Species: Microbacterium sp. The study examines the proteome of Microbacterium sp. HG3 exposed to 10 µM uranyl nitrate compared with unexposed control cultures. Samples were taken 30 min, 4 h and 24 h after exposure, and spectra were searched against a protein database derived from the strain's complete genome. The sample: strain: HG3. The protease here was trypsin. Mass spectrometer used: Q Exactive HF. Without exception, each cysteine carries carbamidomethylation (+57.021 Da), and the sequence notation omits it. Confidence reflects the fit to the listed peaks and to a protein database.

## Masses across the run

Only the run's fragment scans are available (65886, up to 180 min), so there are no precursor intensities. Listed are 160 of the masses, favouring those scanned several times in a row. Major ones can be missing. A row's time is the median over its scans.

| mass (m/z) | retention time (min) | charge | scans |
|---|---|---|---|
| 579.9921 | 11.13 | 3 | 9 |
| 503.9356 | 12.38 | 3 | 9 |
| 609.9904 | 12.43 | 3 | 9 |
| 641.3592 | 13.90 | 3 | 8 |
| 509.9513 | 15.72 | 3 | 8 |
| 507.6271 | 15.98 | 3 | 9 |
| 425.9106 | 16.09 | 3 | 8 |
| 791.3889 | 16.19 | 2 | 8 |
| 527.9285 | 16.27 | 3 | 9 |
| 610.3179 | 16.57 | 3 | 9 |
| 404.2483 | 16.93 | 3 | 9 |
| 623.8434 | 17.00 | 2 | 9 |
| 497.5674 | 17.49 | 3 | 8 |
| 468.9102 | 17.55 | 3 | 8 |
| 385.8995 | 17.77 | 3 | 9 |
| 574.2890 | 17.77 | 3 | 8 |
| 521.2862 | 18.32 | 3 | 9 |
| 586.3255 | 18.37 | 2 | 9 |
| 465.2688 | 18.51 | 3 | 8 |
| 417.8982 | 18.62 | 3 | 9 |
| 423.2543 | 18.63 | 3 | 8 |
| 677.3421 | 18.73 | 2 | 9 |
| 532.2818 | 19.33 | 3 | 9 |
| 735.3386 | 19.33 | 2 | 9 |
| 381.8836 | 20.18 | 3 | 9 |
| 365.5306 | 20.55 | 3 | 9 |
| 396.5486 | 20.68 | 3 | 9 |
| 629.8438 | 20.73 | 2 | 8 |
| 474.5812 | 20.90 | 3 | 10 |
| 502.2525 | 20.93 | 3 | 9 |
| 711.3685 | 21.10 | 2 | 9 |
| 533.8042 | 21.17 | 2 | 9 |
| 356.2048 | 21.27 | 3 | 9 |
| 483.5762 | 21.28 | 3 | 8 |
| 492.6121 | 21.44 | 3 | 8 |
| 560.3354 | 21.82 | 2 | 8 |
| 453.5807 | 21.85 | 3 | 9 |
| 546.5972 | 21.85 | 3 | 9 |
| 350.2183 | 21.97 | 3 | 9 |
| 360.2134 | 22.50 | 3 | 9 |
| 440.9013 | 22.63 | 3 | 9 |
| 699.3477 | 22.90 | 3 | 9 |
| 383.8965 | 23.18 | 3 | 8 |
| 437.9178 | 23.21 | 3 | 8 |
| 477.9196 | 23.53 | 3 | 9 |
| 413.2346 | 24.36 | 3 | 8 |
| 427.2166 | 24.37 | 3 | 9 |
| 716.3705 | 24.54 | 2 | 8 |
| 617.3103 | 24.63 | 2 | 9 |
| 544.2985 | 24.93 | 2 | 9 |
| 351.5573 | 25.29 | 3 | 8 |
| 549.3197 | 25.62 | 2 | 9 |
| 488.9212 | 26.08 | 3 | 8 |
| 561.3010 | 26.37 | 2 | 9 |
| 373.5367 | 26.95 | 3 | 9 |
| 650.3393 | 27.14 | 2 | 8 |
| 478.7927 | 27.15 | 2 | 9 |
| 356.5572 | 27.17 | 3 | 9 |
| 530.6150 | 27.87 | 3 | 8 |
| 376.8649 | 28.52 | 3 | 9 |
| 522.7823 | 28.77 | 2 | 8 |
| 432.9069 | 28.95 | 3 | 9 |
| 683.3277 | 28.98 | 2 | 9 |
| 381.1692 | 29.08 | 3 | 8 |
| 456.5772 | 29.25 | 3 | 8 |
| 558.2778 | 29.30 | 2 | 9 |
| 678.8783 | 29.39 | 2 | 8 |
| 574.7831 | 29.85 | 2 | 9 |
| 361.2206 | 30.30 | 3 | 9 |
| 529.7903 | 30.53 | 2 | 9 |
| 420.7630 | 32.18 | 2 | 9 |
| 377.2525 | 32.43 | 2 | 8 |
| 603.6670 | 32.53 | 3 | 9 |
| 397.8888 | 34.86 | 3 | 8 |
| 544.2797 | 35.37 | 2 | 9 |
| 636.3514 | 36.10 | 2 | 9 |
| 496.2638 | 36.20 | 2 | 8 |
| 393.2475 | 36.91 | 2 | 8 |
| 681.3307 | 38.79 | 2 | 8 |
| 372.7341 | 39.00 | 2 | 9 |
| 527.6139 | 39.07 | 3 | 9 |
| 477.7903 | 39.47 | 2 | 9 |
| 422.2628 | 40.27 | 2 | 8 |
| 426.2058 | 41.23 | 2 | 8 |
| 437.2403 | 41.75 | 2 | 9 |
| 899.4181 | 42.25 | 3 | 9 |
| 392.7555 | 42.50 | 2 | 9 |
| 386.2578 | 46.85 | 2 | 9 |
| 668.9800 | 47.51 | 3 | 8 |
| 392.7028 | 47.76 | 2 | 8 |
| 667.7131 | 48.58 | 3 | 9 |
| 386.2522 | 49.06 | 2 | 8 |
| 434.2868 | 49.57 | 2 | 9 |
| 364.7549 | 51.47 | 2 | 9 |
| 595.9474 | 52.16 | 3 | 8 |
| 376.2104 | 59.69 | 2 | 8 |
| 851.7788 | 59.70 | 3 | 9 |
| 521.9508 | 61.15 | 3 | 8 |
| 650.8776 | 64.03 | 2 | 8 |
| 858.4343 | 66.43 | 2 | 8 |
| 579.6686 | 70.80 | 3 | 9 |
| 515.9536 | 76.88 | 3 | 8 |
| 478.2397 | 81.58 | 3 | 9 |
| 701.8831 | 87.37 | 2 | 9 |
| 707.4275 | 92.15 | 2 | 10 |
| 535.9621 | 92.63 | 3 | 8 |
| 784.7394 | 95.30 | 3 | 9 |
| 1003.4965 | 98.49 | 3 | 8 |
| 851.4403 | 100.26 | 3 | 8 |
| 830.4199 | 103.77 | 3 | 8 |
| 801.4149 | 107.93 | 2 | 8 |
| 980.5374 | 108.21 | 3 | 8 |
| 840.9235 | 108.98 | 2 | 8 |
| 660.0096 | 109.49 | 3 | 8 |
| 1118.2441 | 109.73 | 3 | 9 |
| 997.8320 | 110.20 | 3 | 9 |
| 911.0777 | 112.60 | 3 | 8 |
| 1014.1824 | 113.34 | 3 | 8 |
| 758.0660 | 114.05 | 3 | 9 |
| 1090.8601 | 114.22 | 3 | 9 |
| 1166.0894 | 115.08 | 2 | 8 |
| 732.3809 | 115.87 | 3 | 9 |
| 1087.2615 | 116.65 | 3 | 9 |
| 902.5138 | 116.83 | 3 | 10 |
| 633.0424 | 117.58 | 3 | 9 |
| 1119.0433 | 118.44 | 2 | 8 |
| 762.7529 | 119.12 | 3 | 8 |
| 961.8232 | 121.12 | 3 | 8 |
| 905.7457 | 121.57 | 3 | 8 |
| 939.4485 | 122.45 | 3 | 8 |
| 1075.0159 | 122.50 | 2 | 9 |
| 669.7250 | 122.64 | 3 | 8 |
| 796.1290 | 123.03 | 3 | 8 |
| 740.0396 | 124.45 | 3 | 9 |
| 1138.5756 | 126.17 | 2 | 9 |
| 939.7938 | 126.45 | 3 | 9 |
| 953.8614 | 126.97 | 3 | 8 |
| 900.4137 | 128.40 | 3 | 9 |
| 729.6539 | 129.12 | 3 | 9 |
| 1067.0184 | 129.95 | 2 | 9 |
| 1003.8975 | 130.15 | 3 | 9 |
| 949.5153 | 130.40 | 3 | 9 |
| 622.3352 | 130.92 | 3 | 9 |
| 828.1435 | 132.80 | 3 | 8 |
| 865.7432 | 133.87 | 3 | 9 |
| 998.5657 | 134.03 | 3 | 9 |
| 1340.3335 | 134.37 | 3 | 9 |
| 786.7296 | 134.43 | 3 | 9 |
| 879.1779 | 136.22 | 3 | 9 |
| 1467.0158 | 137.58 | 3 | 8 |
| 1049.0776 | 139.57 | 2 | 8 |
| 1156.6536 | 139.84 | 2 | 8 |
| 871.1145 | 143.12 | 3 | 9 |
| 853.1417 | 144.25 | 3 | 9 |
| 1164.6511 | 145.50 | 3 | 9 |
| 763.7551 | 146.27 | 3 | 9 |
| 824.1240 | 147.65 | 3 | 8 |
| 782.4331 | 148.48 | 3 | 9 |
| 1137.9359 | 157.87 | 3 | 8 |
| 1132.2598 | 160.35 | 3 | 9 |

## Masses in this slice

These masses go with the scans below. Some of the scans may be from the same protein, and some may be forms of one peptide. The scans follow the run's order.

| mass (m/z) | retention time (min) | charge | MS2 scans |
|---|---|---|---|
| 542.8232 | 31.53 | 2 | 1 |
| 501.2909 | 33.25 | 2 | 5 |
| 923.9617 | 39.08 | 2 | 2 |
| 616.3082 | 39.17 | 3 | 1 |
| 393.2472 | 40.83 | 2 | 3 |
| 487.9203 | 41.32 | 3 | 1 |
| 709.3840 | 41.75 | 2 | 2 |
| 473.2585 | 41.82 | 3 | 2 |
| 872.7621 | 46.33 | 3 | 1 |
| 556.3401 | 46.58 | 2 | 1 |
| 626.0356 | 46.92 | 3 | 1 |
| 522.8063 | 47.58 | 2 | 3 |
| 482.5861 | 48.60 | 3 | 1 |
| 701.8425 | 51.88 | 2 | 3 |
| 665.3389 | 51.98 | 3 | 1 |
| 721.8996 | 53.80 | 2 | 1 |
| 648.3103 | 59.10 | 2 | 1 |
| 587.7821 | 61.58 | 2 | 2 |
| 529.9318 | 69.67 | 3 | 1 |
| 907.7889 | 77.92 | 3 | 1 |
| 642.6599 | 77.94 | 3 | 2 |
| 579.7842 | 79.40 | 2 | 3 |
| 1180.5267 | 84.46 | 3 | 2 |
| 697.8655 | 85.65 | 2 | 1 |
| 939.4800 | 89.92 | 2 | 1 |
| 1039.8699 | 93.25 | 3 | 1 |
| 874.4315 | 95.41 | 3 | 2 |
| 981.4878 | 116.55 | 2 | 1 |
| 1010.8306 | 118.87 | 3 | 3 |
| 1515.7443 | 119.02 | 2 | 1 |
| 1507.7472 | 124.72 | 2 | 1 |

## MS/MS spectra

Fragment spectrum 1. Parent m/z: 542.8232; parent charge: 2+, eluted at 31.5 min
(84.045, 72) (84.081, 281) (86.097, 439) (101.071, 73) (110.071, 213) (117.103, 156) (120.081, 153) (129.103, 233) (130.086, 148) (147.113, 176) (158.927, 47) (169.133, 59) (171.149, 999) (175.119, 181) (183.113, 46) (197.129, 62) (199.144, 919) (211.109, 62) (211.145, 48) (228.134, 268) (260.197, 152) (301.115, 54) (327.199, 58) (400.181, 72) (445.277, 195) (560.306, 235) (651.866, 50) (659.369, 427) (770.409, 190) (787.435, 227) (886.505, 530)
Assignment: VVVQVDGQLK
Confidence: 99%
Runners-up: n/a
Source protein: Glutamate synthase (MLI01_18760, A0A4Y4B5C8, Microbacterium maritypicum)
Annotation:
y1	147.113
y2	260.197
y4	445.277
y5	560.306
y6	659.369
y7	787.435
y8	886.505
b2	199.144
y1-H2O	129.103
y1-NH3	130.086
y7-NH3	770.409
a2	171.149
int VQ	228.134
int DGQ	301.115
int QVDG	400.181
Imm-Q-NH3	84.045
Imm-K-NH3	84.081
Imm-L/I	86.097
Imm-Q	101.071

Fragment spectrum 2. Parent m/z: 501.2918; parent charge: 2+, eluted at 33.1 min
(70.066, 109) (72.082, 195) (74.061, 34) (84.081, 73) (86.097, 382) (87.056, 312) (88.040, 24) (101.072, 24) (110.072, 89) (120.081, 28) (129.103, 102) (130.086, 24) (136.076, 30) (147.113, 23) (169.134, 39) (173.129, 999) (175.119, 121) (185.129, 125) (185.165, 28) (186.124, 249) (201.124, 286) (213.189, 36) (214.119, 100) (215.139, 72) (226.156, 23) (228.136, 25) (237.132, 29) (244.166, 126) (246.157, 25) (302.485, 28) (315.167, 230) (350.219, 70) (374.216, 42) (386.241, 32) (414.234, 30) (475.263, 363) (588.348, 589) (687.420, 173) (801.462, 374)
Assignment: SLNVLTQAR
Confidence: 99%
Runners-up: n/a
Source protein: Lipoyl synthase (lipA, A0AAD3X4S4, Microbacterium maritypicum)
Annotation:
y1	175.119
y2	246.157
y3	374.216
y4	475.263
y5	588.348
y6	687.420
y7	801.462
b2	201.124
b3	315.167
b4	414.234
a2	173.129
a4	386.241
int NV-CO	186.124
int NV	214.119
int LT	215.139
int LN	228.136
Imm-V	72.082
Imm-T	74.061
Imm-L/I	86.097
Imm-N	87.056
Imm-Q	101.072

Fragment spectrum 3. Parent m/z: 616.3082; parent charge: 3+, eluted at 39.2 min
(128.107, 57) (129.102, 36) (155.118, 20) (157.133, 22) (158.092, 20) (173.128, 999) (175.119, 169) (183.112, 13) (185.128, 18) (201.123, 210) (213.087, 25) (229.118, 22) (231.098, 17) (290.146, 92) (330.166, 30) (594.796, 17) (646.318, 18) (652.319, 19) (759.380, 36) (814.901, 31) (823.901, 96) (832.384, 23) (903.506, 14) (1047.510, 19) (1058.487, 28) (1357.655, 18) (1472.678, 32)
Assignment: TVETLDISRGEINEDR
Confidence: 99%
Runners-up: n/a
Source protein: Sugar ABC transporter ATP-binding protein (gguA, A0ACD4BAS7, Microbacterium maritypicum)
Annotation:
y1	175.119
y2	290.146
y5	646.318
y7	832.384
y10^2	594.796
y11^2	652.319
y13^2	759.380
y14^2	823.901
b2	201.123
b3	330.166
y1-NH3	158.092
y9-NH3	1058.487
y14-H2O^2	814.901
b2-H2O	183.112
a2	173.128
int ET-H2O	213.087
int VE	229.118
int ET	231.098

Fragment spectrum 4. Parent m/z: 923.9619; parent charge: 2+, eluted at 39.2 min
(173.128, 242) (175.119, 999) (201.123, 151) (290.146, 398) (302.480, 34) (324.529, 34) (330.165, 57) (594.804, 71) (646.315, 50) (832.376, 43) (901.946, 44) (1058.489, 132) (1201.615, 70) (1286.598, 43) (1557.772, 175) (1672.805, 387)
The same neutral mass as scan 3, at another charge and at about the same time. The peaks in common include scan 3's b2, b3, y1, y2, y5, y7 and y10^2.
Assignment: TVETLDISRGEINEDR
Confidence: 90%
Runners-up: n/a
Source protein: Sugar ABC transporter ATP-binding protein (gguA, A0ACD4BAS7, Microbacterium maritypicum)
Annotation:
y1	175.119
y2	290.146
y5	646.315
y7	832.376
y10^2	594.804
b2	201.123
b3	330.165
b11	1201.615
b14	1557.772
b15	1672.805
y9-NH3	1058.489
y11-NH3	1286.598
a2	173.128

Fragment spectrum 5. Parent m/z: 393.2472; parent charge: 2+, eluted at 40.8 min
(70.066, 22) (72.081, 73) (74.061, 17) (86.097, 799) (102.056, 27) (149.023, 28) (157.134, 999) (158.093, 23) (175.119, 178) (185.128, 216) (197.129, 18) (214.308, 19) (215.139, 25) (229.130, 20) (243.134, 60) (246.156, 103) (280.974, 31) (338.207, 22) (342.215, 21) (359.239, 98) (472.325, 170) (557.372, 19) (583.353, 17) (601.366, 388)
Assignment: AIELLAR
Confidence: 45%
Runners-up: AIEILAR (45%)
Source protein: Sugar ABC transporter ATP-binding protein (gguA, A0ACD4BAS7, Microbacterium maritypicum)
Annotation for the first candidate:
y1	175.119
y2	246.156
y3	359.239
y4	472.325
y5	601.366
b2	185.128
y1-NH3	158.093
y2-NH3	229.130
y3-NH3	342.215
y5-H2O	583.353
a2	157.134
int IE-CO	215.139
int IE	243.134
Imm-L/I	86.097
Imm-E	102.056

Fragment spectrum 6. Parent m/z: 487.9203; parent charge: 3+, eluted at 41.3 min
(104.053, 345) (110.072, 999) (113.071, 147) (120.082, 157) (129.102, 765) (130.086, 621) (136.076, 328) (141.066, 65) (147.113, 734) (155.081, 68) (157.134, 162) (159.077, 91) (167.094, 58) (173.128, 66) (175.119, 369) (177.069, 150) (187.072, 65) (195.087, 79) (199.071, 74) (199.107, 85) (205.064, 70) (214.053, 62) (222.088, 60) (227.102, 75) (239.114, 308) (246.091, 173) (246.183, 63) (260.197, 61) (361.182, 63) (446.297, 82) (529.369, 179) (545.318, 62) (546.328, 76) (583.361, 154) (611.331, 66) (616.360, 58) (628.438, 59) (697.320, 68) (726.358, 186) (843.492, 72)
Assignment: M(+15.99)GPEYTALHSLVK
Confidence: 90%
Runners-up: n/a
Source protein: Lipoyl synthase (lipA, A0AAD3X4S4, Microbacterium maritypicum)
Annotation:
y1	147.113
y2	246.183
y4	446.297
y5	583.361
b2	205.064
y1-H2O	129.102
y1-NH3	130.086
b2-CH4SO	141.066
a2	177.069
int GP	155.081
int PE-CO	199.107
int PE	227.102
Imm-M	104.053
Imm-H	110.072
Imm-Y	136.076

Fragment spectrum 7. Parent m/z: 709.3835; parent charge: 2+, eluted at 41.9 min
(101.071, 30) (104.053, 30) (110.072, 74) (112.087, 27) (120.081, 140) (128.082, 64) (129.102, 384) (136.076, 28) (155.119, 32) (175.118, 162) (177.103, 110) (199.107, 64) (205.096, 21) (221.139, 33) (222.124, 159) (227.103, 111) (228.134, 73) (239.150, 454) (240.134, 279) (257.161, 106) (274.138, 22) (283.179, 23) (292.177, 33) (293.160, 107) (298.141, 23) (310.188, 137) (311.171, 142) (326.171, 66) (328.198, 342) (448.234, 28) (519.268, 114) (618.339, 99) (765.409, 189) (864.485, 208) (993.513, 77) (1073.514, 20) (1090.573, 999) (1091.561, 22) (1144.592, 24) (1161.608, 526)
Assignment: QKAPEVFVAMAAR
Confidence: 99%
Runners-up: n/a
Annotation:
y1	175.118
y4	448.234
y5	519.268
y6	618.339
y7	765.409
y9	993.513
y10	1090.573
y11	1161.608
b2	257.161
b3	328.198
y11-NH3	1144.592
b2-H2O	239.150
b2-NH3	240.134
b3-H2O	310.188
b3-NH3	311.171
a1	101.071
int PE-CO	199.107
int PE	227.103
int APE	298.141
int PEV	326.171
Imm-M	104.053
Imm-R-NH3	112.087
Imm-F	120.081

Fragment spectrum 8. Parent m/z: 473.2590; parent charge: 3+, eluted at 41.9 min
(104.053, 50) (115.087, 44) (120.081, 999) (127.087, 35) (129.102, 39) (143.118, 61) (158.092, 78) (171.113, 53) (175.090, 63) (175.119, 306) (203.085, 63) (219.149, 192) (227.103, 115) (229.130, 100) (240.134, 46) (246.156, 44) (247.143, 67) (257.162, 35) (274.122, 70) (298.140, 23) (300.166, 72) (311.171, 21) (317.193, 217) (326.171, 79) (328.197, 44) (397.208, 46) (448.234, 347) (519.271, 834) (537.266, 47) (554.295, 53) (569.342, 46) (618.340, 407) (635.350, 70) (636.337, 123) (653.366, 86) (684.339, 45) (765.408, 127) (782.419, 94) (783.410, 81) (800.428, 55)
Same neutral mass as scan 7, at another charge and at about the same time. The peaks in common include scan 7's b2, b3, y1, y4, y5, y6 and y7.
Assignment: QKAPEVFVAMAAR
Confidence: 99%
Runners-up: n/a
Annotation:
y1	175.119
y2	246.156
y3	317.193
y4	448.234
y5	519.271
y6	618.340
y7	765.408
b2	257.162
b3	328.197
b5	554.295
b6	653.366
b7	800.428
y1-NH3	158.092
y2-NH3	229.130
y3-NH3	300.166
b2-NH3	240.134
b2-H2O^2	120.081
b3-NH3	311.171
b5-NH3	537.266
b6-H2O	635.350
b6-NH3	636.337
b7-H2O	782.419
b7-NH3	783.410
int VA-CO	143.118
int VA	171.113
int AM-CO	175.090
int AM	203.085
int VF-CO	219.149
int PE	227.103
int VF	247.143
int AMA	274.122
int APE	298.140
int PEV	326.171
int APEV	397.208
Imm-M	104.053

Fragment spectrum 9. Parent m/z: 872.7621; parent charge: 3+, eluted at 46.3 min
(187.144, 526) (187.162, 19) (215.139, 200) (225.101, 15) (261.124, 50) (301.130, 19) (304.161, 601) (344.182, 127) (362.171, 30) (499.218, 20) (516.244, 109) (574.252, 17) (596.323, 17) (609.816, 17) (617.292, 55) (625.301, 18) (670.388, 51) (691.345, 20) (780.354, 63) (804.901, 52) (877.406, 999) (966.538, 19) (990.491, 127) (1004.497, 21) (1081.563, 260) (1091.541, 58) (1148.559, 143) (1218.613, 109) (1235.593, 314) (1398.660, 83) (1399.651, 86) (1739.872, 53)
Assignment: TIEIGRPQADHYSGTLPYTPDER
Confidence: 99%
Runners-up: n/a
Source protein: CDP-glycerol glycerophosphotransferase family protein (NMQ05_11555, A0ACD4B2J5, Microbacterium maritypicum)
Annotation:
y2	304.161
y4	516.244
y5	617.292
y6	780.354
y7	877.406
y8	990.491
y9	1091.541
y10	1148.559
y11	1235.593
y12	1398.660
b2	215.139
b3	344.182
b6	670.388
b9	966.538
b10	1081.563
b11	1218.613
b11^2	609.816
b12^2	691.345
b16	1739.872
y4-NH3	499.218
b15-H2O^2	804.901
a2	187.144
int PY	261.124
int HY	301.130
int PYT	362.171
int PYTPD	574.252
y12 iso1	1399.651

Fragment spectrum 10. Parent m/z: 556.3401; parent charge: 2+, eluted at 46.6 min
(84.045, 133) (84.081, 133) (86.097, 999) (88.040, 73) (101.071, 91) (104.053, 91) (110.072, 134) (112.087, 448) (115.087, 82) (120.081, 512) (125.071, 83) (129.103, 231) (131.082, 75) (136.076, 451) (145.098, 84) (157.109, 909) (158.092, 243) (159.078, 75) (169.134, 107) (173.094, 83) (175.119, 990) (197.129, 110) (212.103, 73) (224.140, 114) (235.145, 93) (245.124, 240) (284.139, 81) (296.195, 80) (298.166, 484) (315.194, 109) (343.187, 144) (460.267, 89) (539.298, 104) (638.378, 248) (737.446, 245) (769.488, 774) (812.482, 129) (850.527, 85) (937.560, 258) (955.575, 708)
Assignment: RWPVVVLSR
Confidence: 99%
Runners-up: n/a
Source protein: CDP-glycerol glycerophosphotransferase family protein (NMQ05_11555, A0ACD4B2J5, Microbacterium maritypicum)
Annotation:
y1	175.119
y7	769.488
y8	955.575
b2	343.187
b5	638.378
b6	737.446
b7	850.527
b8	937.560
y1-H2O	157.109
y1-NH3	158.092
y2-NH3	245.124
a2	315.194
int PV-CO	169.134
int PV	197.129
int WP	284.139
int PVV	296.195
Imm-L/I	86.097
Imm-R-NH3	112.087

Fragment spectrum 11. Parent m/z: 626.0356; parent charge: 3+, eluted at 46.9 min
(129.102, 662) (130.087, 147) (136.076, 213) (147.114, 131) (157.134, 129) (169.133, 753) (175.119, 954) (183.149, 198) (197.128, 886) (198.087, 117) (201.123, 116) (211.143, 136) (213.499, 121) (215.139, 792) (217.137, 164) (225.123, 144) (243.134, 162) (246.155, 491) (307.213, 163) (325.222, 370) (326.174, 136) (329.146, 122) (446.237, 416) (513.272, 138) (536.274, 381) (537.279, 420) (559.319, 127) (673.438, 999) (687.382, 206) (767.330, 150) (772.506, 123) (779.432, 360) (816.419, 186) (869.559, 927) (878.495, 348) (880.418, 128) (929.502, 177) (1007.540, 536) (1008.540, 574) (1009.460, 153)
Assignment: KPVPLDEVEPVSAIVKR
Confidence: 90%
Runners-up: n/a
Source protein: Glutamate synthase (MLI01_18760, A0A4Y4B5C8, Microbacterium maritypicum)
Annotation:
y1	175.119
y6	673.438
y7	772.506
y8	869.559
b3	325.222
b7	779.432
b8	878.495
b9	1007.540
b3-H2O	307.213
int PLD	326.174
b9 iso1	1008.540

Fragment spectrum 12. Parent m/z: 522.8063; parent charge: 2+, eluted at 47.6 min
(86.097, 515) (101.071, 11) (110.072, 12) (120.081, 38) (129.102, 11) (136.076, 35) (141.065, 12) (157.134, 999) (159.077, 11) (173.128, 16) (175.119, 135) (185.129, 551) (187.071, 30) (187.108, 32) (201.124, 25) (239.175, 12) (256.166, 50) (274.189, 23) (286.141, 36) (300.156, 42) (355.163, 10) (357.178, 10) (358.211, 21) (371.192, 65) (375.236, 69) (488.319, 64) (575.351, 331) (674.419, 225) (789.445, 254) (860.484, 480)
Assignment: ALADVSITVR
Confidence: 99%
Runners-up: n/a
Source protein: Sugar ABC transporter ATP-binding protein (gguA, A0ACD4BAS7, Microbacterium maritypicum)
Annotation:
y1	175.119
y2	274.189
y3	375.236
y4	488.319
y5	575.351
y6	674.419
y7	789.445
y8	860.484
b2	185.129
b3	256.166
b4	371.192
y3-NH3	358.211
a2	157.134
int AD-CO	159.077
int SI-CO	173.128
int AD	187.071
int VS	187.108
int SI	201.124
int ADV	286.141
int LAD	300.156
Imm-L/I	86.097

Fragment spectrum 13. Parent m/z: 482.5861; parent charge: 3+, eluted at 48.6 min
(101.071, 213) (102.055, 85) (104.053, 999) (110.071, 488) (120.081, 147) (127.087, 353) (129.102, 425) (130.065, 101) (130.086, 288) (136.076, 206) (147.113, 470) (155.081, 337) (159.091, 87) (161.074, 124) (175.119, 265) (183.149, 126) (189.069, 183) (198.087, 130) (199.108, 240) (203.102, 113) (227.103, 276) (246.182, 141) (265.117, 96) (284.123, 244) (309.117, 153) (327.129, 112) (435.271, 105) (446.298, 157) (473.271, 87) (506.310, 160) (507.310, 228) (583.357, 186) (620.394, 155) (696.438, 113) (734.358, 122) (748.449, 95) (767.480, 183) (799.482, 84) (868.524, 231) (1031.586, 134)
Compared with scan 6, this peptide measures about 16.00 Da lighter. The peaks in common include that scan's y1, y2, y4 and y5.
Assignment: MGPEYTALHSLVK
Confidence: 99%
Runners-up: n/a
Source protein: Lipoyl synthase (lipA, A0AAD3X4S4, Microbacterium maritypicum)
Annotation:
y1	147.113
y2	246.182
y4	446.298
y5	583.357
y6	696.438
y7	767.480
y8	868.524
y9	1031.586
b2	189.069
y1-H2O	129.102
y1-NH3	130.086
a2	161.074
int GP-CO	127.087
int GP	155.081
int PE-CO	199.108
int PE	227.103
int YT	265.117
int GPE	284.123
Imm-E	102.055
Imm-M	104.053
Imm-H	110.071
Imm-Y	136.076

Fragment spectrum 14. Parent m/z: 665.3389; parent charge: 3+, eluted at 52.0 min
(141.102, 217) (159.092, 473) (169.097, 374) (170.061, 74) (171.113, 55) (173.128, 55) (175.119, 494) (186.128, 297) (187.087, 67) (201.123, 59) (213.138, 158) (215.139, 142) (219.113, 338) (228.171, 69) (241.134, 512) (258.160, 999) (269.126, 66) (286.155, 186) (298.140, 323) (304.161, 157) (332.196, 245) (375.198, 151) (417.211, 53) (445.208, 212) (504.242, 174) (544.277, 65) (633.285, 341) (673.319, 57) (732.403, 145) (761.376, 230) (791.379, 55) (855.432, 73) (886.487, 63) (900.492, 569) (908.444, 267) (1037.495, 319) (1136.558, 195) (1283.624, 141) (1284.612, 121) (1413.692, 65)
Assignment: WVKPAEFVEFKEEAER
Confidence: 99%
Runners-up: n/a
Source protein: Lipoyl synthase (lipA, A0AAD3X4S4, Microbacterium maritypicum)
Annotation:
y1	175.119
y2	304.161
y3	375.198
y4	504.242
y5	633.285
y6	761.376
y7	908.444
y8	1037.495
y9	1136.558
y10	1283.624
b2	286.155
a2	258.160
int PA-CO	141.102
int PA	169.097
int VK	228.171
int PAE	298.140
int PAEF	445.208
int PAEFV	544.277
int PAEFVE	673.319
Imm-W	159.092

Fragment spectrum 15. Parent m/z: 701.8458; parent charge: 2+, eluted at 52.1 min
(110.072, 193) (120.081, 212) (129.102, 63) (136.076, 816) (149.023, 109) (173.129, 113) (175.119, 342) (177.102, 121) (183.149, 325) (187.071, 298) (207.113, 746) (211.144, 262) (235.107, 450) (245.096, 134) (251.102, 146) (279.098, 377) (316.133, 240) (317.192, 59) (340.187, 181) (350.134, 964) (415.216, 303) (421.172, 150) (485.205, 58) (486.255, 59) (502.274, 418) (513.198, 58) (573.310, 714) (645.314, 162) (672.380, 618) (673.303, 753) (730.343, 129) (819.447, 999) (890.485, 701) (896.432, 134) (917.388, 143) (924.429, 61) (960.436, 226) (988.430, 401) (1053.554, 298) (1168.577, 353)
Assignment: AYDYAFVAGQAAR
Confidence: 90%
Runners-up: n/a
Source protein: CDP-glycerol glycerophosphotransferase family protein (NMQ05_11555, A0ACD4B2J5, Microbacterium maritypicum)
Annotation:
y1	175.119
y3	317.192
y5	502.274
y6	573.310
y7	672.380
y8	819.447
y9	890.485
y10	1053.554
y11	1168.577
b2	235.107
b3	350.134
b4	513.198
a2	207.113
a4	485.205
int YD-CO	251.102
int YD	279.098
Imm-F	120.081
Imm-Y	136.076

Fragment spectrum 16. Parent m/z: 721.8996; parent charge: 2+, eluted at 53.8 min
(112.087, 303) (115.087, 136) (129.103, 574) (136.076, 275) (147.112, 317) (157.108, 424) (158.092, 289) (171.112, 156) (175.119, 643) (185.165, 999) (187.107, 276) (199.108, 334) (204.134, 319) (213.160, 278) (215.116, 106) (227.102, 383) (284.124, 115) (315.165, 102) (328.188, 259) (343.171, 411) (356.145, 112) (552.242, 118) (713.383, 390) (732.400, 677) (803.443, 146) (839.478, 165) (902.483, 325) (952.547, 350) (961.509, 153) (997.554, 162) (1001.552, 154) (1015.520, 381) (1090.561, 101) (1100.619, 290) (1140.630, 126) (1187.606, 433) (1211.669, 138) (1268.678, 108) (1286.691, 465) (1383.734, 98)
Assignment: RGEVVGIAGLMGAGR
Confidence: 99%
Runners-up: n/a
Source protein: Sugar ABC transporter ATP-binding protein (gguA, A0ACD4BAS7, Microbacterium maritypicum)
Annotation:
y1	175.119
y10	902.483
y11	1001.552
y12	1100.619
y14	1286.691
b3	343.171
b9	839.478
b10	952.547
b12	1140.630
b13	1211.669
b14	1268.678
y1-H2O	157.108
y1-NH3	158.092
y2-NH3	215.116
precursor-NH3^2	713.383
int EVV	328.188
Imm-R-NH3	112.087

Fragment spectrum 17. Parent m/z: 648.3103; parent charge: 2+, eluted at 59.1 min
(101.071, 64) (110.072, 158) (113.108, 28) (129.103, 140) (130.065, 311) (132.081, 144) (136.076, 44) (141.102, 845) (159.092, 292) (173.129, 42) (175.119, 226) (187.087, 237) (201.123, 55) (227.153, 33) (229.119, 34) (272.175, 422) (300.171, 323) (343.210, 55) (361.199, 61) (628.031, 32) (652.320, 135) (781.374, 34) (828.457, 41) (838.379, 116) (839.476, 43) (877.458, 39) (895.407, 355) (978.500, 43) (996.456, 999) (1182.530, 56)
Assignment: LWTGGEYQWR
Confidence: 99%
Runners-up: n/a
Source protein: Glutamate synthase (MLI01_18760, A0A4Y4B5C8, Microbacterium maritypicum)
Annotation:
y1	175.119
y2	361.199
y4	652.320
y6	838.379
y7	895.407
y8	996.456
y9	1182.530
b2	300.171
a2	272.175
Imm-Q	101.071
Imm-Y	136.076
Imm-W	159.092

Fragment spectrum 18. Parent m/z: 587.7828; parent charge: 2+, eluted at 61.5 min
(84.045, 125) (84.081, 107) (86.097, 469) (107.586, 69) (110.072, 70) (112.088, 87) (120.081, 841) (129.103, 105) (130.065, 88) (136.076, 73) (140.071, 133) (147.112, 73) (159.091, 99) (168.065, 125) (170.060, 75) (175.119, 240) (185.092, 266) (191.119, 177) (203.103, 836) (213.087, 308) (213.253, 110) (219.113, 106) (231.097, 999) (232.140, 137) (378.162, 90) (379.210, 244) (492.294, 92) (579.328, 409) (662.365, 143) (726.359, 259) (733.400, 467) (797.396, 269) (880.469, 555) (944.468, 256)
Assignment: TEFAM(+15.99)SIFGR
Confidence: 99%
Runners-up: n/a
Source protein: Sugar ABC transporter ATP-binding protein (gguA, A0ACD4BAS7, Microbacterium maritypicum)
Annotation:
y1	175.119
y2	232.140
y3	379.210
y4	492.294
y5	579.328
y6	726.359
y7	797.396
y8	944.468
b2	231.097
b3	378.162
y6-CH4SO	662.365
y7-CH4SO	733.400
y8-CH4SO	880.469
b2-H2O	213.087
a2	203.103
int FA-CO	191.119
int FA	219.113
Imm-E-H2O	84.045
Imm-L/I	86.097
Imm-R-NH3	112.088
Imm-F	120.081

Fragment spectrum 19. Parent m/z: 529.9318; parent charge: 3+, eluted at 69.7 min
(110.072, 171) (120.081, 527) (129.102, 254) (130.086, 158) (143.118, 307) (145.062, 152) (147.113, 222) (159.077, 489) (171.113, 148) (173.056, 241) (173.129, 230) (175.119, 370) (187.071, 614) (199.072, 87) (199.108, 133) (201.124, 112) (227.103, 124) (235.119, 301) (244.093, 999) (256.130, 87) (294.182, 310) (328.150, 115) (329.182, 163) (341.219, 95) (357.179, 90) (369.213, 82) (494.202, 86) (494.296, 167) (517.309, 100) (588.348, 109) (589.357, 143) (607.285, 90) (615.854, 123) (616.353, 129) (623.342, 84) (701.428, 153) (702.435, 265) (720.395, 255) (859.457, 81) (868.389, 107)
Assignment: DGSPHLFNPETVFK
Confidence: 99%
Runners-up: n/a
Source protein: Glutamate synthase (MLI01_18760, A0A4Y4B5C8, Microbacterium maritypicum)
Annotation:
y1	147.113
y2	294.182
y4	494.296
y5	623.342
y6	720.395
b2	173.056
b5	494.202
b6	607.285
b8	868.389
y1-H2O	129.102
y1-NH3	130.086
a2	145.062
int PET	328.150
Imm-H	110.072
Imm-F	120.081

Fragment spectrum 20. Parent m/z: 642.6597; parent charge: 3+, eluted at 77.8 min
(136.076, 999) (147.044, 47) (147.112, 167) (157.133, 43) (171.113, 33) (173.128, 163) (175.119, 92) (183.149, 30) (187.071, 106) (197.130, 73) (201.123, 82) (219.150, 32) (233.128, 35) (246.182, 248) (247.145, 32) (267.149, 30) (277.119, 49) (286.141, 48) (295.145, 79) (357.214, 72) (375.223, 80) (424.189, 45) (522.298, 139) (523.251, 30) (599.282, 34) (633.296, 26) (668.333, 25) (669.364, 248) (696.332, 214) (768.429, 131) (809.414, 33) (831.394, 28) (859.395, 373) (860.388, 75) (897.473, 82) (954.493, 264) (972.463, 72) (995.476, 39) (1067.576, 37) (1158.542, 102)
Assignment: YPDRTPEIGEVFFEVK
Confidence: 99%
Runners-up: n/a
Source protein: Sugar ABC transporter ATP-binding protein (gguA, A0ACD4BAS7, Microbacterium maritypicum)
Annotation:
y1	147.112
y2	246.182
y3	375.223
y4	522.298
y5	669.364
y6	768.429
y7	897.473
y8	954.493
y9	1067.576
b5	633.296
b7	859.395
b10	1158.542
y3-H2O	357.214
a2	233.128
a7	831.394
int IG	171.113
int GE	187.071
int VF-CO	219.150
int VF	247.145
int FF-CO	267.149
int FE	277.119
int GEV	286.141
int FF	295.145
int FFE	424.189
int PDRTPE	696.332
Imm-Y	136.076

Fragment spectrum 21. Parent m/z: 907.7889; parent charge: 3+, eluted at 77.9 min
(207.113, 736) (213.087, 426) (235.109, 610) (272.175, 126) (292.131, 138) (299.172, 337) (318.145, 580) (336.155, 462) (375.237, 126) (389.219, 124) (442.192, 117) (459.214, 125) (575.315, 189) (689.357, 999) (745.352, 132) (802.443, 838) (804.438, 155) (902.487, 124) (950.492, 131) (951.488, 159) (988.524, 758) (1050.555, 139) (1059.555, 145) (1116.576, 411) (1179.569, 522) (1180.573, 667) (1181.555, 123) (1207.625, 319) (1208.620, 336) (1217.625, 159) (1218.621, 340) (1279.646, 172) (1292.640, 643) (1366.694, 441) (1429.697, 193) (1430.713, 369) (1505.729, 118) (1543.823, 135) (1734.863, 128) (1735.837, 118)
Assignment: YATVTSVARDDLPDTGAWLNAETVR
Confidence: 99%
Runners-up: n/a
Source protein: Lipoyl synthase (lipA, A0AAD3X4S4, Microbacterium maritypicum)
Annotation:
y3	375.237
y5	575.315
y6	689.357
y7	802.443
y8	988.524
y9	1059.555
y10	1116.576
y11	1217.625
y13	1429.697
y24^2	1279.646
b2	235.109
b3	336.155
b11	1179.569
b12	1292.640
b3-H2O	318.145
a2	207.113
int PD	213.087
int LNA	299.172
int PDTGA	442.192
b11 iso1	1180.573

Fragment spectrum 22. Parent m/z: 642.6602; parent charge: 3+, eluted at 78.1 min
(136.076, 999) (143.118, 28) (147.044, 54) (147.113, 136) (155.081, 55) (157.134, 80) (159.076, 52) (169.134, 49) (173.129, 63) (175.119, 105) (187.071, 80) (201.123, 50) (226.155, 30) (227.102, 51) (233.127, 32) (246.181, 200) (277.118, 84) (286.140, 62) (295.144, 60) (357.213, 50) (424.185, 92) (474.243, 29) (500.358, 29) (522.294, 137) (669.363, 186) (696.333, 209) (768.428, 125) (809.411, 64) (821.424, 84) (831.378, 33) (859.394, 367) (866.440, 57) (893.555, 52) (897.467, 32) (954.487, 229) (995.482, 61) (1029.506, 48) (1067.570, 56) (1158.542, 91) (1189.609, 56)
The same precursor as scan 20 and at about the same time. Shared peaks include scan 20's y1, y2, y4, y5, y6, y7, y8 and y9.
Assignment: YPDRTPEIGEVFFEVK
Confidence: 99%
Runners-up: n/a
Source protein: Sugar ABC transporter ATP-binding protein (gguA, A0ACD4BAS7, Microbacterium maritypicum)
Annotation:
y1	147.113
y2	246.181
y4	522.294
y5	669.363
y6	768.428
y7	897.467
y8	954.487
y9	1067.570
b7	859.394
b9	1029.506
b10	1158.542
y3-H2O	357.213
a2	233.127
int GE-CO	159.076
int GE	187.071
int PE	227.102
int FE	277.118
int GEV	286.140
int FF	295.144
int FFE	424.185
int PDRTPE	696.333
Imm-Y	136.076

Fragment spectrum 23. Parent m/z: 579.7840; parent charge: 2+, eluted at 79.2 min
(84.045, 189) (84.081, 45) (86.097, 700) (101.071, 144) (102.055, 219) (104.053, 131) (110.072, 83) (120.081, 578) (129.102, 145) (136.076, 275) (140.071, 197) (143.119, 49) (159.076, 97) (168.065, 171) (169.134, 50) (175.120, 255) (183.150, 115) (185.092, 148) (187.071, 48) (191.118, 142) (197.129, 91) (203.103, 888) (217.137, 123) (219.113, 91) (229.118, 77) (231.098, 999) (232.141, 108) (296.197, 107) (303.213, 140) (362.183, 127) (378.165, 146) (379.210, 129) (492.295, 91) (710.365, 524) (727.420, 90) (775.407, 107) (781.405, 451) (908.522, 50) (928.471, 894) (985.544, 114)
Against scan 18, the neutral mass is about 16.00 Da lighter. Shared peaks include scan 18's b2, b3, y1, y2, y3 and y4. Shifted by that mass: that scan's y6 to 710.365, y7 to 781.405, y8 to 928.471.
Assignment: TEFAMSIFGR
Confidence: 99%
Runners-up: n/a
Source protein: Sugar ABC transporter ATP-binding protein (gguA, A0ACD4BAS7, Microbacterium maritypicum)
Annotation:
y1	175.120
y2	232.141
y3	379.210
y4	492.295
y6	710.365
y7	781.405
y8	928.471
b2	231.098
b3	378.165
y3-NH3	362.183
a2	203.103
int FA-CO	191.118
int FA	219.113
Imm-E-H2O	84.045
Imm-L/I	86.097
Imm-E	102.055
Imm-M	104.053
Imm-F	120.081

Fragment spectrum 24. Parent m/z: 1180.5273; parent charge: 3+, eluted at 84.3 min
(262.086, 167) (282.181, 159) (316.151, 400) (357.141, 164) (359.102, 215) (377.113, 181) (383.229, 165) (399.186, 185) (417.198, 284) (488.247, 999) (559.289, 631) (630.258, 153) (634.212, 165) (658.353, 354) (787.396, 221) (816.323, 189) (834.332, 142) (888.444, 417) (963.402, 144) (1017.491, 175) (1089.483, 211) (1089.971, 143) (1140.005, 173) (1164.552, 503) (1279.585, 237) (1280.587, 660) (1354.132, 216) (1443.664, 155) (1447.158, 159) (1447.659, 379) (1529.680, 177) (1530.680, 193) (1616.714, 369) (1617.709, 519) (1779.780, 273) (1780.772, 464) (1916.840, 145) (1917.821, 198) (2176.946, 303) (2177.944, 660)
Assignment: TVDTCAGEFPALTPYHYSSYDFETEVAPSER
Confidence: 99%
Runners-up: n/a
Annotation:
y4	488.247
y5	559.289
y6	658.353
y7	787.396
y8	888.444
y9	1017.491
y10	1164.552
y11	1279.585
y13	1529.680
y14	1616.714
y15	1779.780
y16	1916.840
y18	2176.946
b3	316.151
b4	417.198
b8	834.332
b4-H2O	399.186
b6-H2O	630.258
b8-H2O	816.323
b9-H2O	963.402
int TC	262.086
int PAL	282.181
int DTC-H2O	359.102
int DTC	377.113
int PALT	383.229
y13 iso1	1530.680
y14 iso1	1617.709
y15 iso1	1780.772
y18 iso1	2177.944

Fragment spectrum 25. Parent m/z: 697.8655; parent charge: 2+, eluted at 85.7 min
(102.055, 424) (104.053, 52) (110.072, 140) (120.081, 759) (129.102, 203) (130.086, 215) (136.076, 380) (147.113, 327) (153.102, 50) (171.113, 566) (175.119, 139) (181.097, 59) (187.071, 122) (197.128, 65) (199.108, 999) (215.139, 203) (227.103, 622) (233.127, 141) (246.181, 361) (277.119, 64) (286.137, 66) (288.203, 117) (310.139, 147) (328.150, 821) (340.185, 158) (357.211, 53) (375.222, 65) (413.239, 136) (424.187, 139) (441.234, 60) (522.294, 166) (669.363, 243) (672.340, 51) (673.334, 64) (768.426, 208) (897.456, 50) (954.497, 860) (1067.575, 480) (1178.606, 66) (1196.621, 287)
Against scan 20, this peptide measures about 531.24 Da lighter. Recurring here: that scan's y1, y2, y3, y4, y5, y6, y8 and y9. Shifted by that mass: scan 20's b7 to 328.150 (b3 here).
Assignment: TPEIGEVFFEVK
Confidence: 99%
Runners-up: n/a
Source protein: Sugar ABC transporter ATP-binding protein (gguA, A0ACD4BAS7, Microbacterium maritypicum)
Annotation:
y1	147.113
y2	246.181
y3	375.222
y4	522.294
y5	669.363
y6	768.426
y8	954.497
y9	1067.575
y10	1196.621
b2	199.108
b3	328.150
b4	441.234
y1-H2O	129.102
y1-NH3	130.086
y3-H2O	357.211
y10-H2O	1178.606
b2-H2O	181.097
b3-H2O	310.139
a2	171.113
a4	413.239
int GE	187.071
int PE	227.103
int FE	277.119
int GEV	286.137
int PEI	340.185
int FFE	424.187
Imm-E	102.055
Imm-F	120.081

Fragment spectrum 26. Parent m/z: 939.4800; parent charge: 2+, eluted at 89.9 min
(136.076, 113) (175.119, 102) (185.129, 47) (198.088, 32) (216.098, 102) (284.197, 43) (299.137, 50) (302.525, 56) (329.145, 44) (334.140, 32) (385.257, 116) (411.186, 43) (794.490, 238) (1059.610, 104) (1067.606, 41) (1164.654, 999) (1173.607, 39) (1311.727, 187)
Assignment: YSTNTFPSWPLAQPLR
Confidence: 90%
Runners-up: n/a
Source protein: Glutamate synthase (MLI01_18760, A0A4Y4B5C8, Microbacterium maritypicum)
Annotation:
y1	175.119
y3	385.257
y7	794.490
y9	1067.606
y10	1164.654
y11	1311.727
b3-H2O	334.140
int LA	185.129
int TN-H2O	198.088
int TN	216.098
Imm-Y	136.076

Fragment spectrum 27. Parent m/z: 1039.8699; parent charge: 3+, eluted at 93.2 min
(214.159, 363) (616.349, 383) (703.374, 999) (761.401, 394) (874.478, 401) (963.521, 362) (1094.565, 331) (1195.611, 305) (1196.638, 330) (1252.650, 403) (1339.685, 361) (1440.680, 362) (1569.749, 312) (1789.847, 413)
Assignment: IAPHENVIAGNVIGYGATSGTMFISGVVGER picked at isotope +1
Confidence: 90%
Runners-up: n/a
Source protein: Glutamate synthase (MLI01_18760, A0A4Y4B5C8, Microbacterium maritypicum)
Annotation:
y6	616.349
y7	703.374
y9	963.521
y10	1094.565
y11	1195.611
y12	1252.650
y13	1339.685
b7	761.401
b8	874.478

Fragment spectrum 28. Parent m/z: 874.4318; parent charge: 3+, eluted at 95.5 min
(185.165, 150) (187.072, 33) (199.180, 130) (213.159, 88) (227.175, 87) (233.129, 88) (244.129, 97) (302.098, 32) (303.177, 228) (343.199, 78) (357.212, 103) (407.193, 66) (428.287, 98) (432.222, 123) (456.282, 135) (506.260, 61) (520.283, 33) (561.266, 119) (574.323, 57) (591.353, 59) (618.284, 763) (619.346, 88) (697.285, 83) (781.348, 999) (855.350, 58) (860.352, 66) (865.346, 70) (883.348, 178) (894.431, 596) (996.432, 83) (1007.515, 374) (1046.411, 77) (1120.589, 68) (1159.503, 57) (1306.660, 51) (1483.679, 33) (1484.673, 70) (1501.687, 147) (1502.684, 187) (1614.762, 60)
Assignment: VLSGVYPYGTYDGEILLYGEEQR
Confidence: 50%
Runners-up: VLSGVYPYGSYEGEILLYGEEQR (50%)
Source protein: Sugar ABC transporter ATP-binding protein (gguA, A0ACD4BAS7, Microbacterium maritypicum), if the peptide is right
Annotation for the first candidate:
y2	303.177
y3	432.222
y4	561.266
y5	618.284
y6	781.348
y7	894.431
y8	1007.515
y9	1120.589
y11	1306.660
b2	213.159
b4	357.212
b5	456.282
b6	619.346
b14	1501.687
b15	1614.762
b14-H2O	1483.679
a2	185.165
a5	428.287
a6	591.353
int GE	187.072
int IL-CO	199.180
int IL	227.175
int SGV	244.129
int DGE	302.098
int SGVY	407.193
int PYGTYD	697.285
b14 iso1	1502.684

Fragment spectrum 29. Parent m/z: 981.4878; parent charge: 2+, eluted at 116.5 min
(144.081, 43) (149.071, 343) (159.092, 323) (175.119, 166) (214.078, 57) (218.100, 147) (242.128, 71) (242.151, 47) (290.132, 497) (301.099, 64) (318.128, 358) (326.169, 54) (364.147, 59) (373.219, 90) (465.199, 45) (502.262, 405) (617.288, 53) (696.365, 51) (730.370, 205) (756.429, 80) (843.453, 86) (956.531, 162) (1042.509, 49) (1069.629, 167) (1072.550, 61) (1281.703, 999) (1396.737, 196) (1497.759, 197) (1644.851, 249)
Assignment: WMFTDPDLLILDEPTR
Confidence: 99%
Runners-up: n/a
Source protein: Sugar ABC transporter ATP-binding protein (gguA, A0ACD4BAS7, Microbacterium maritypicum)
Annotation:
y1	175.119
y3	373.219
y4	502.262
y5	617.288
y6	730.370
y7	843.453
y8	956.531
y9	1069.629
y11	1281.703
y12	1396.737
y13	1497.759
y14	1644.851
b2	318.128
b3	465.199
a2	290.132
int PDL	326.169
Imm-W	159.092

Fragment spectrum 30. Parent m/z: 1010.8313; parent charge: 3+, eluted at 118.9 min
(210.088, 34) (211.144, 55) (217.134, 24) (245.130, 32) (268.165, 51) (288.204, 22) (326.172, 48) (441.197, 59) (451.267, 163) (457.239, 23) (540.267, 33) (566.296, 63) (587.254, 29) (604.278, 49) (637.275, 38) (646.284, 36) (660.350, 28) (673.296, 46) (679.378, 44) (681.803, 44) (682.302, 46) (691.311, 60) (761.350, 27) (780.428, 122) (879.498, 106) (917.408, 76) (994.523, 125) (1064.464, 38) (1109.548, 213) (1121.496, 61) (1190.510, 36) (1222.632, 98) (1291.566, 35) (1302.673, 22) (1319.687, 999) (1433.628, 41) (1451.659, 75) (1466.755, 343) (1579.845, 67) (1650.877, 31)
Assignment: ATIGNM(+15.99)SPEFGSTAAIFPIDDVTLDYLR
Confidence: 99%
Runners-up: n/a
Annotation:
y2	288.204
y3	451.267
y4	566.296
y5	679.378
y6	780.428
y7	879.498
y8	994.523
y9	1109.548
y10	1222.632
y11	1319.687
y11^2	660.350
y12	1466.755
y13	1579.845
y14	1650.877
b5	457.239
b6	604.278
b7	691.311
b9	917.408
b10	1064.464
b11	1121.496
b15	1451.659
y11-NH3	1302.673
b3-H2O	268.165
b6-NH3	587.254
b7-H2O	673.296
b12-H2O	1190.510
b13-H2O	1291.566
b15-H2O	1433.628
int PI	211.144
int FP-CO	217.134
int FP	245.130
int PID	326.172
int PIDD	441.197
int PIDDV	540.267

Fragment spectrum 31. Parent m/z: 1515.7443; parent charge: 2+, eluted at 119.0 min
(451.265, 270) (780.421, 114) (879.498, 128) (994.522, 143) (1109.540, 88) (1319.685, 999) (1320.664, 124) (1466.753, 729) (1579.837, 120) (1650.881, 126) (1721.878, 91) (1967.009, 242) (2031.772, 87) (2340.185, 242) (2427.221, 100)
The same neutral mass as scan 30, in a different charge state and at about the same time. The peaks in common include scan 30's y6, y7, y8, y9, y11, y12, y13 and y14.
Assignment: ATIGNM(+15.99)SPEFGSTAAIFPIDDVTLDYLR
Confidence: 90%
Runners-up: n/a
Annotation:
y3	451.265
y6	780.421
y7	879.498
y8	994.522
y9	1109.540
y11	1319.685
y12	1466.753
y13	1579.837
y14	1650.881
y15	1721.878
y18	1967.009
y21	2340.185
y22	2427.221

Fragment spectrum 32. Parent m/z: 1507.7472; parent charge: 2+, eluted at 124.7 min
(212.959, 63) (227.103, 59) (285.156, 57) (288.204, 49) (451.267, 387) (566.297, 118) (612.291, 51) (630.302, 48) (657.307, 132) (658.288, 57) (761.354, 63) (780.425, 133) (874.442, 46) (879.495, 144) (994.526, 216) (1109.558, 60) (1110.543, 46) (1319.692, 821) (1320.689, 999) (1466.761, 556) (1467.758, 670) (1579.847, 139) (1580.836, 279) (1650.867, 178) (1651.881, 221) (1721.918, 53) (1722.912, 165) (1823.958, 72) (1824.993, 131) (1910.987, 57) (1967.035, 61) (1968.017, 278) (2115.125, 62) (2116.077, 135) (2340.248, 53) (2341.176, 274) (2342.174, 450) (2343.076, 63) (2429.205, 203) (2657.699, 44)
Against scan 30, the neutral mass is about 15.99 Da lighter. Recurring here: that scan's y6, y7, y8, y9, y11, y12, y13 and y14.
Assignment: ATIGNMSPEFGSTAAIFPIDDVTLDYLR
Confidence: 90%
Runners-up: n/a
Annotation:
y2	288.204
y3	451.267
y4	566.297
y6	780.425
y7	879.495
y8	994.526
y9	1109.558
y11	1319.692
y12	1466.761
y13	1579.847
y14	1650.867
y15	1721.918
y18	1967.035
b7-H2O	657.307
b7-NH3	658.288
int PE	227.103
int IGN	285.156
y11 iso1	1320.689
y12 iso1	1467.758
y14 iso1	1651.881

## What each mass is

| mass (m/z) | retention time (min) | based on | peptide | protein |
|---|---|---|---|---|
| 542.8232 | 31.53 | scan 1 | VVVQVDGQLK | Glutamate synthase (A0A4Y4B5C8) |
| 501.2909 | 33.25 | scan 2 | SLNVLTQAR | lipA |
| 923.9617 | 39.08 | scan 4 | TVETLDISRGEINEDR | gguA |
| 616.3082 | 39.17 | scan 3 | TVETLDISRGEINEDR | gguA |
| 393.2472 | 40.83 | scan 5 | AIELLAR (I or L uncertain) | gguA |
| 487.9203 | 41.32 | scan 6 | M(+15.99)GPEYTALHSLVK | lipA |
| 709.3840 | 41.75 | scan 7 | QKAPEVFVAMAAR | - |
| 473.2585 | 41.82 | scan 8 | QKAPEVFVAMAAR | - |
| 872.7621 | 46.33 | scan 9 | TIEIGRPQADHYSGTLPYTPDER | CDP-glycerol glycerophosphotransferase family protein (A0ACD4B2J5) |
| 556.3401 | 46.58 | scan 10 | RWPVVVLSR | CDP-glycerol glycerophosphotransferase family protein (A0ACD4B2J5) |
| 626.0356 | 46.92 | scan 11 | KPVPLDEVEPVSAIVKR | Glutamate synthase (A0A4Y4B5C8) |
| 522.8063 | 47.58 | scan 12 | ALADVSITVR | gguA |
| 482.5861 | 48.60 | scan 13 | MGPEYTALHSLVK | lipA |
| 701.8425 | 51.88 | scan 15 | AYDYAFVAGQAAR | CDP-glycerol glycerophosphotransferase family protein (A0ACD4B2J5) |
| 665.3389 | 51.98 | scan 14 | WVKPAEFVEFKEEAER | lipA |
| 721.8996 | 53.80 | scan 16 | RGEVVGIAGLMGAGR | gguA |
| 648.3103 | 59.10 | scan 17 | LWTGGEYQWR | Glutamate synthase (A0A4Y4B5C8) |
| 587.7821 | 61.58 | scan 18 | TEFAM(+15.99)SIFGR | gguA |
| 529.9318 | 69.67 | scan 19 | DGSPHLFNPETVFK | Glutamate synthase (A0A4Y4B5C8) |
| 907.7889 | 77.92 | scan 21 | YATVTSVARDDLPDTGAWLNAETVR | lipA |
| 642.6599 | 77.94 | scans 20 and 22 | YPDRTPEIGEVFFEVK | gguA |
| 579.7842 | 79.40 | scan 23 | TEFAMSIFGR | gguA |
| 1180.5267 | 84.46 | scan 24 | TVDTCAGEFPALTPYHYSSYDFETEVAPSER | - |
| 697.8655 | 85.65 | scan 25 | TPEIGEVFFEVK | gguA |
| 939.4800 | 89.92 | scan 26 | YSTNTFPSWPLAQPLR | Glutamate synthase (A0A4Y4B5C8) |
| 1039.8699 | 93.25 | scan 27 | IAPHENVIAGNVIGYGATSGTMFISGVVGER picked at isotope +1 | Glutamate synthase (A0A4Y4B5C8) |
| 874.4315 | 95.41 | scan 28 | VLSGVYPYGTYDGEILLYGEEQR (uncertain) | gguA, if the peptide is right |
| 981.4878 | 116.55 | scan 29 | WMFTDPDLLILDEPTR | gguA |
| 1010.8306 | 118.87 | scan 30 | ATIGNM(+15.99)SPEFGSTAAIFPIDDVTLDYLR | - |
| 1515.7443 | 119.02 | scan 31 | ATIGNM(+15.99)SPEFGSTAAIFPIDDVTLDYLR | - |
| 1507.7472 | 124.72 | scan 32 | ATIGNMSPEFGSTAAIFPIDDVTLDYLR | - |

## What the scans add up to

- Scans 1, 11, 17, 19, 26 and 27: 6 peptides of Glutamate synthase (MLI01_18760, A0A4Y4B5C8, Microbacterium maritypicum). These scans cover residues 236-251, 802-811, 813-826, 868-884, 1093-1102 and 1345-1375 of its 1525 residues.
- Scans 2, 6, 13, 14 and 21: 4 peptides of Lipoyl synthase (lipA, A0AAD3X4S4, Microbacterium maritypicum). These scans cover residues 35-47, 117-141, 200-208 and 262-277 of its 329 residues.
- Scans 3, 4, 5, 12, 16, 18, 20, 22, 23, 25 and 29: 8 peptides of Sugar ABC transporter ATP-binding protein (gguA, A0ACD4BAS7, Microbacterium maritypicum). These scans cover residues 20-29, 124-130, 221-236, 250-265, 289-313 and 422-437 of its 513 residues. Scan 28 may belong here too.
- Scans 9, 10 and 15: 3 peptides of CDP-glycerol glycerophosphotransferase family protein (NMQ05_11555, A0ACD4B2J5, Microbacterium maritypicum). These scans cover residues 71-79, 156-168 and 184-206 of its 427 residues.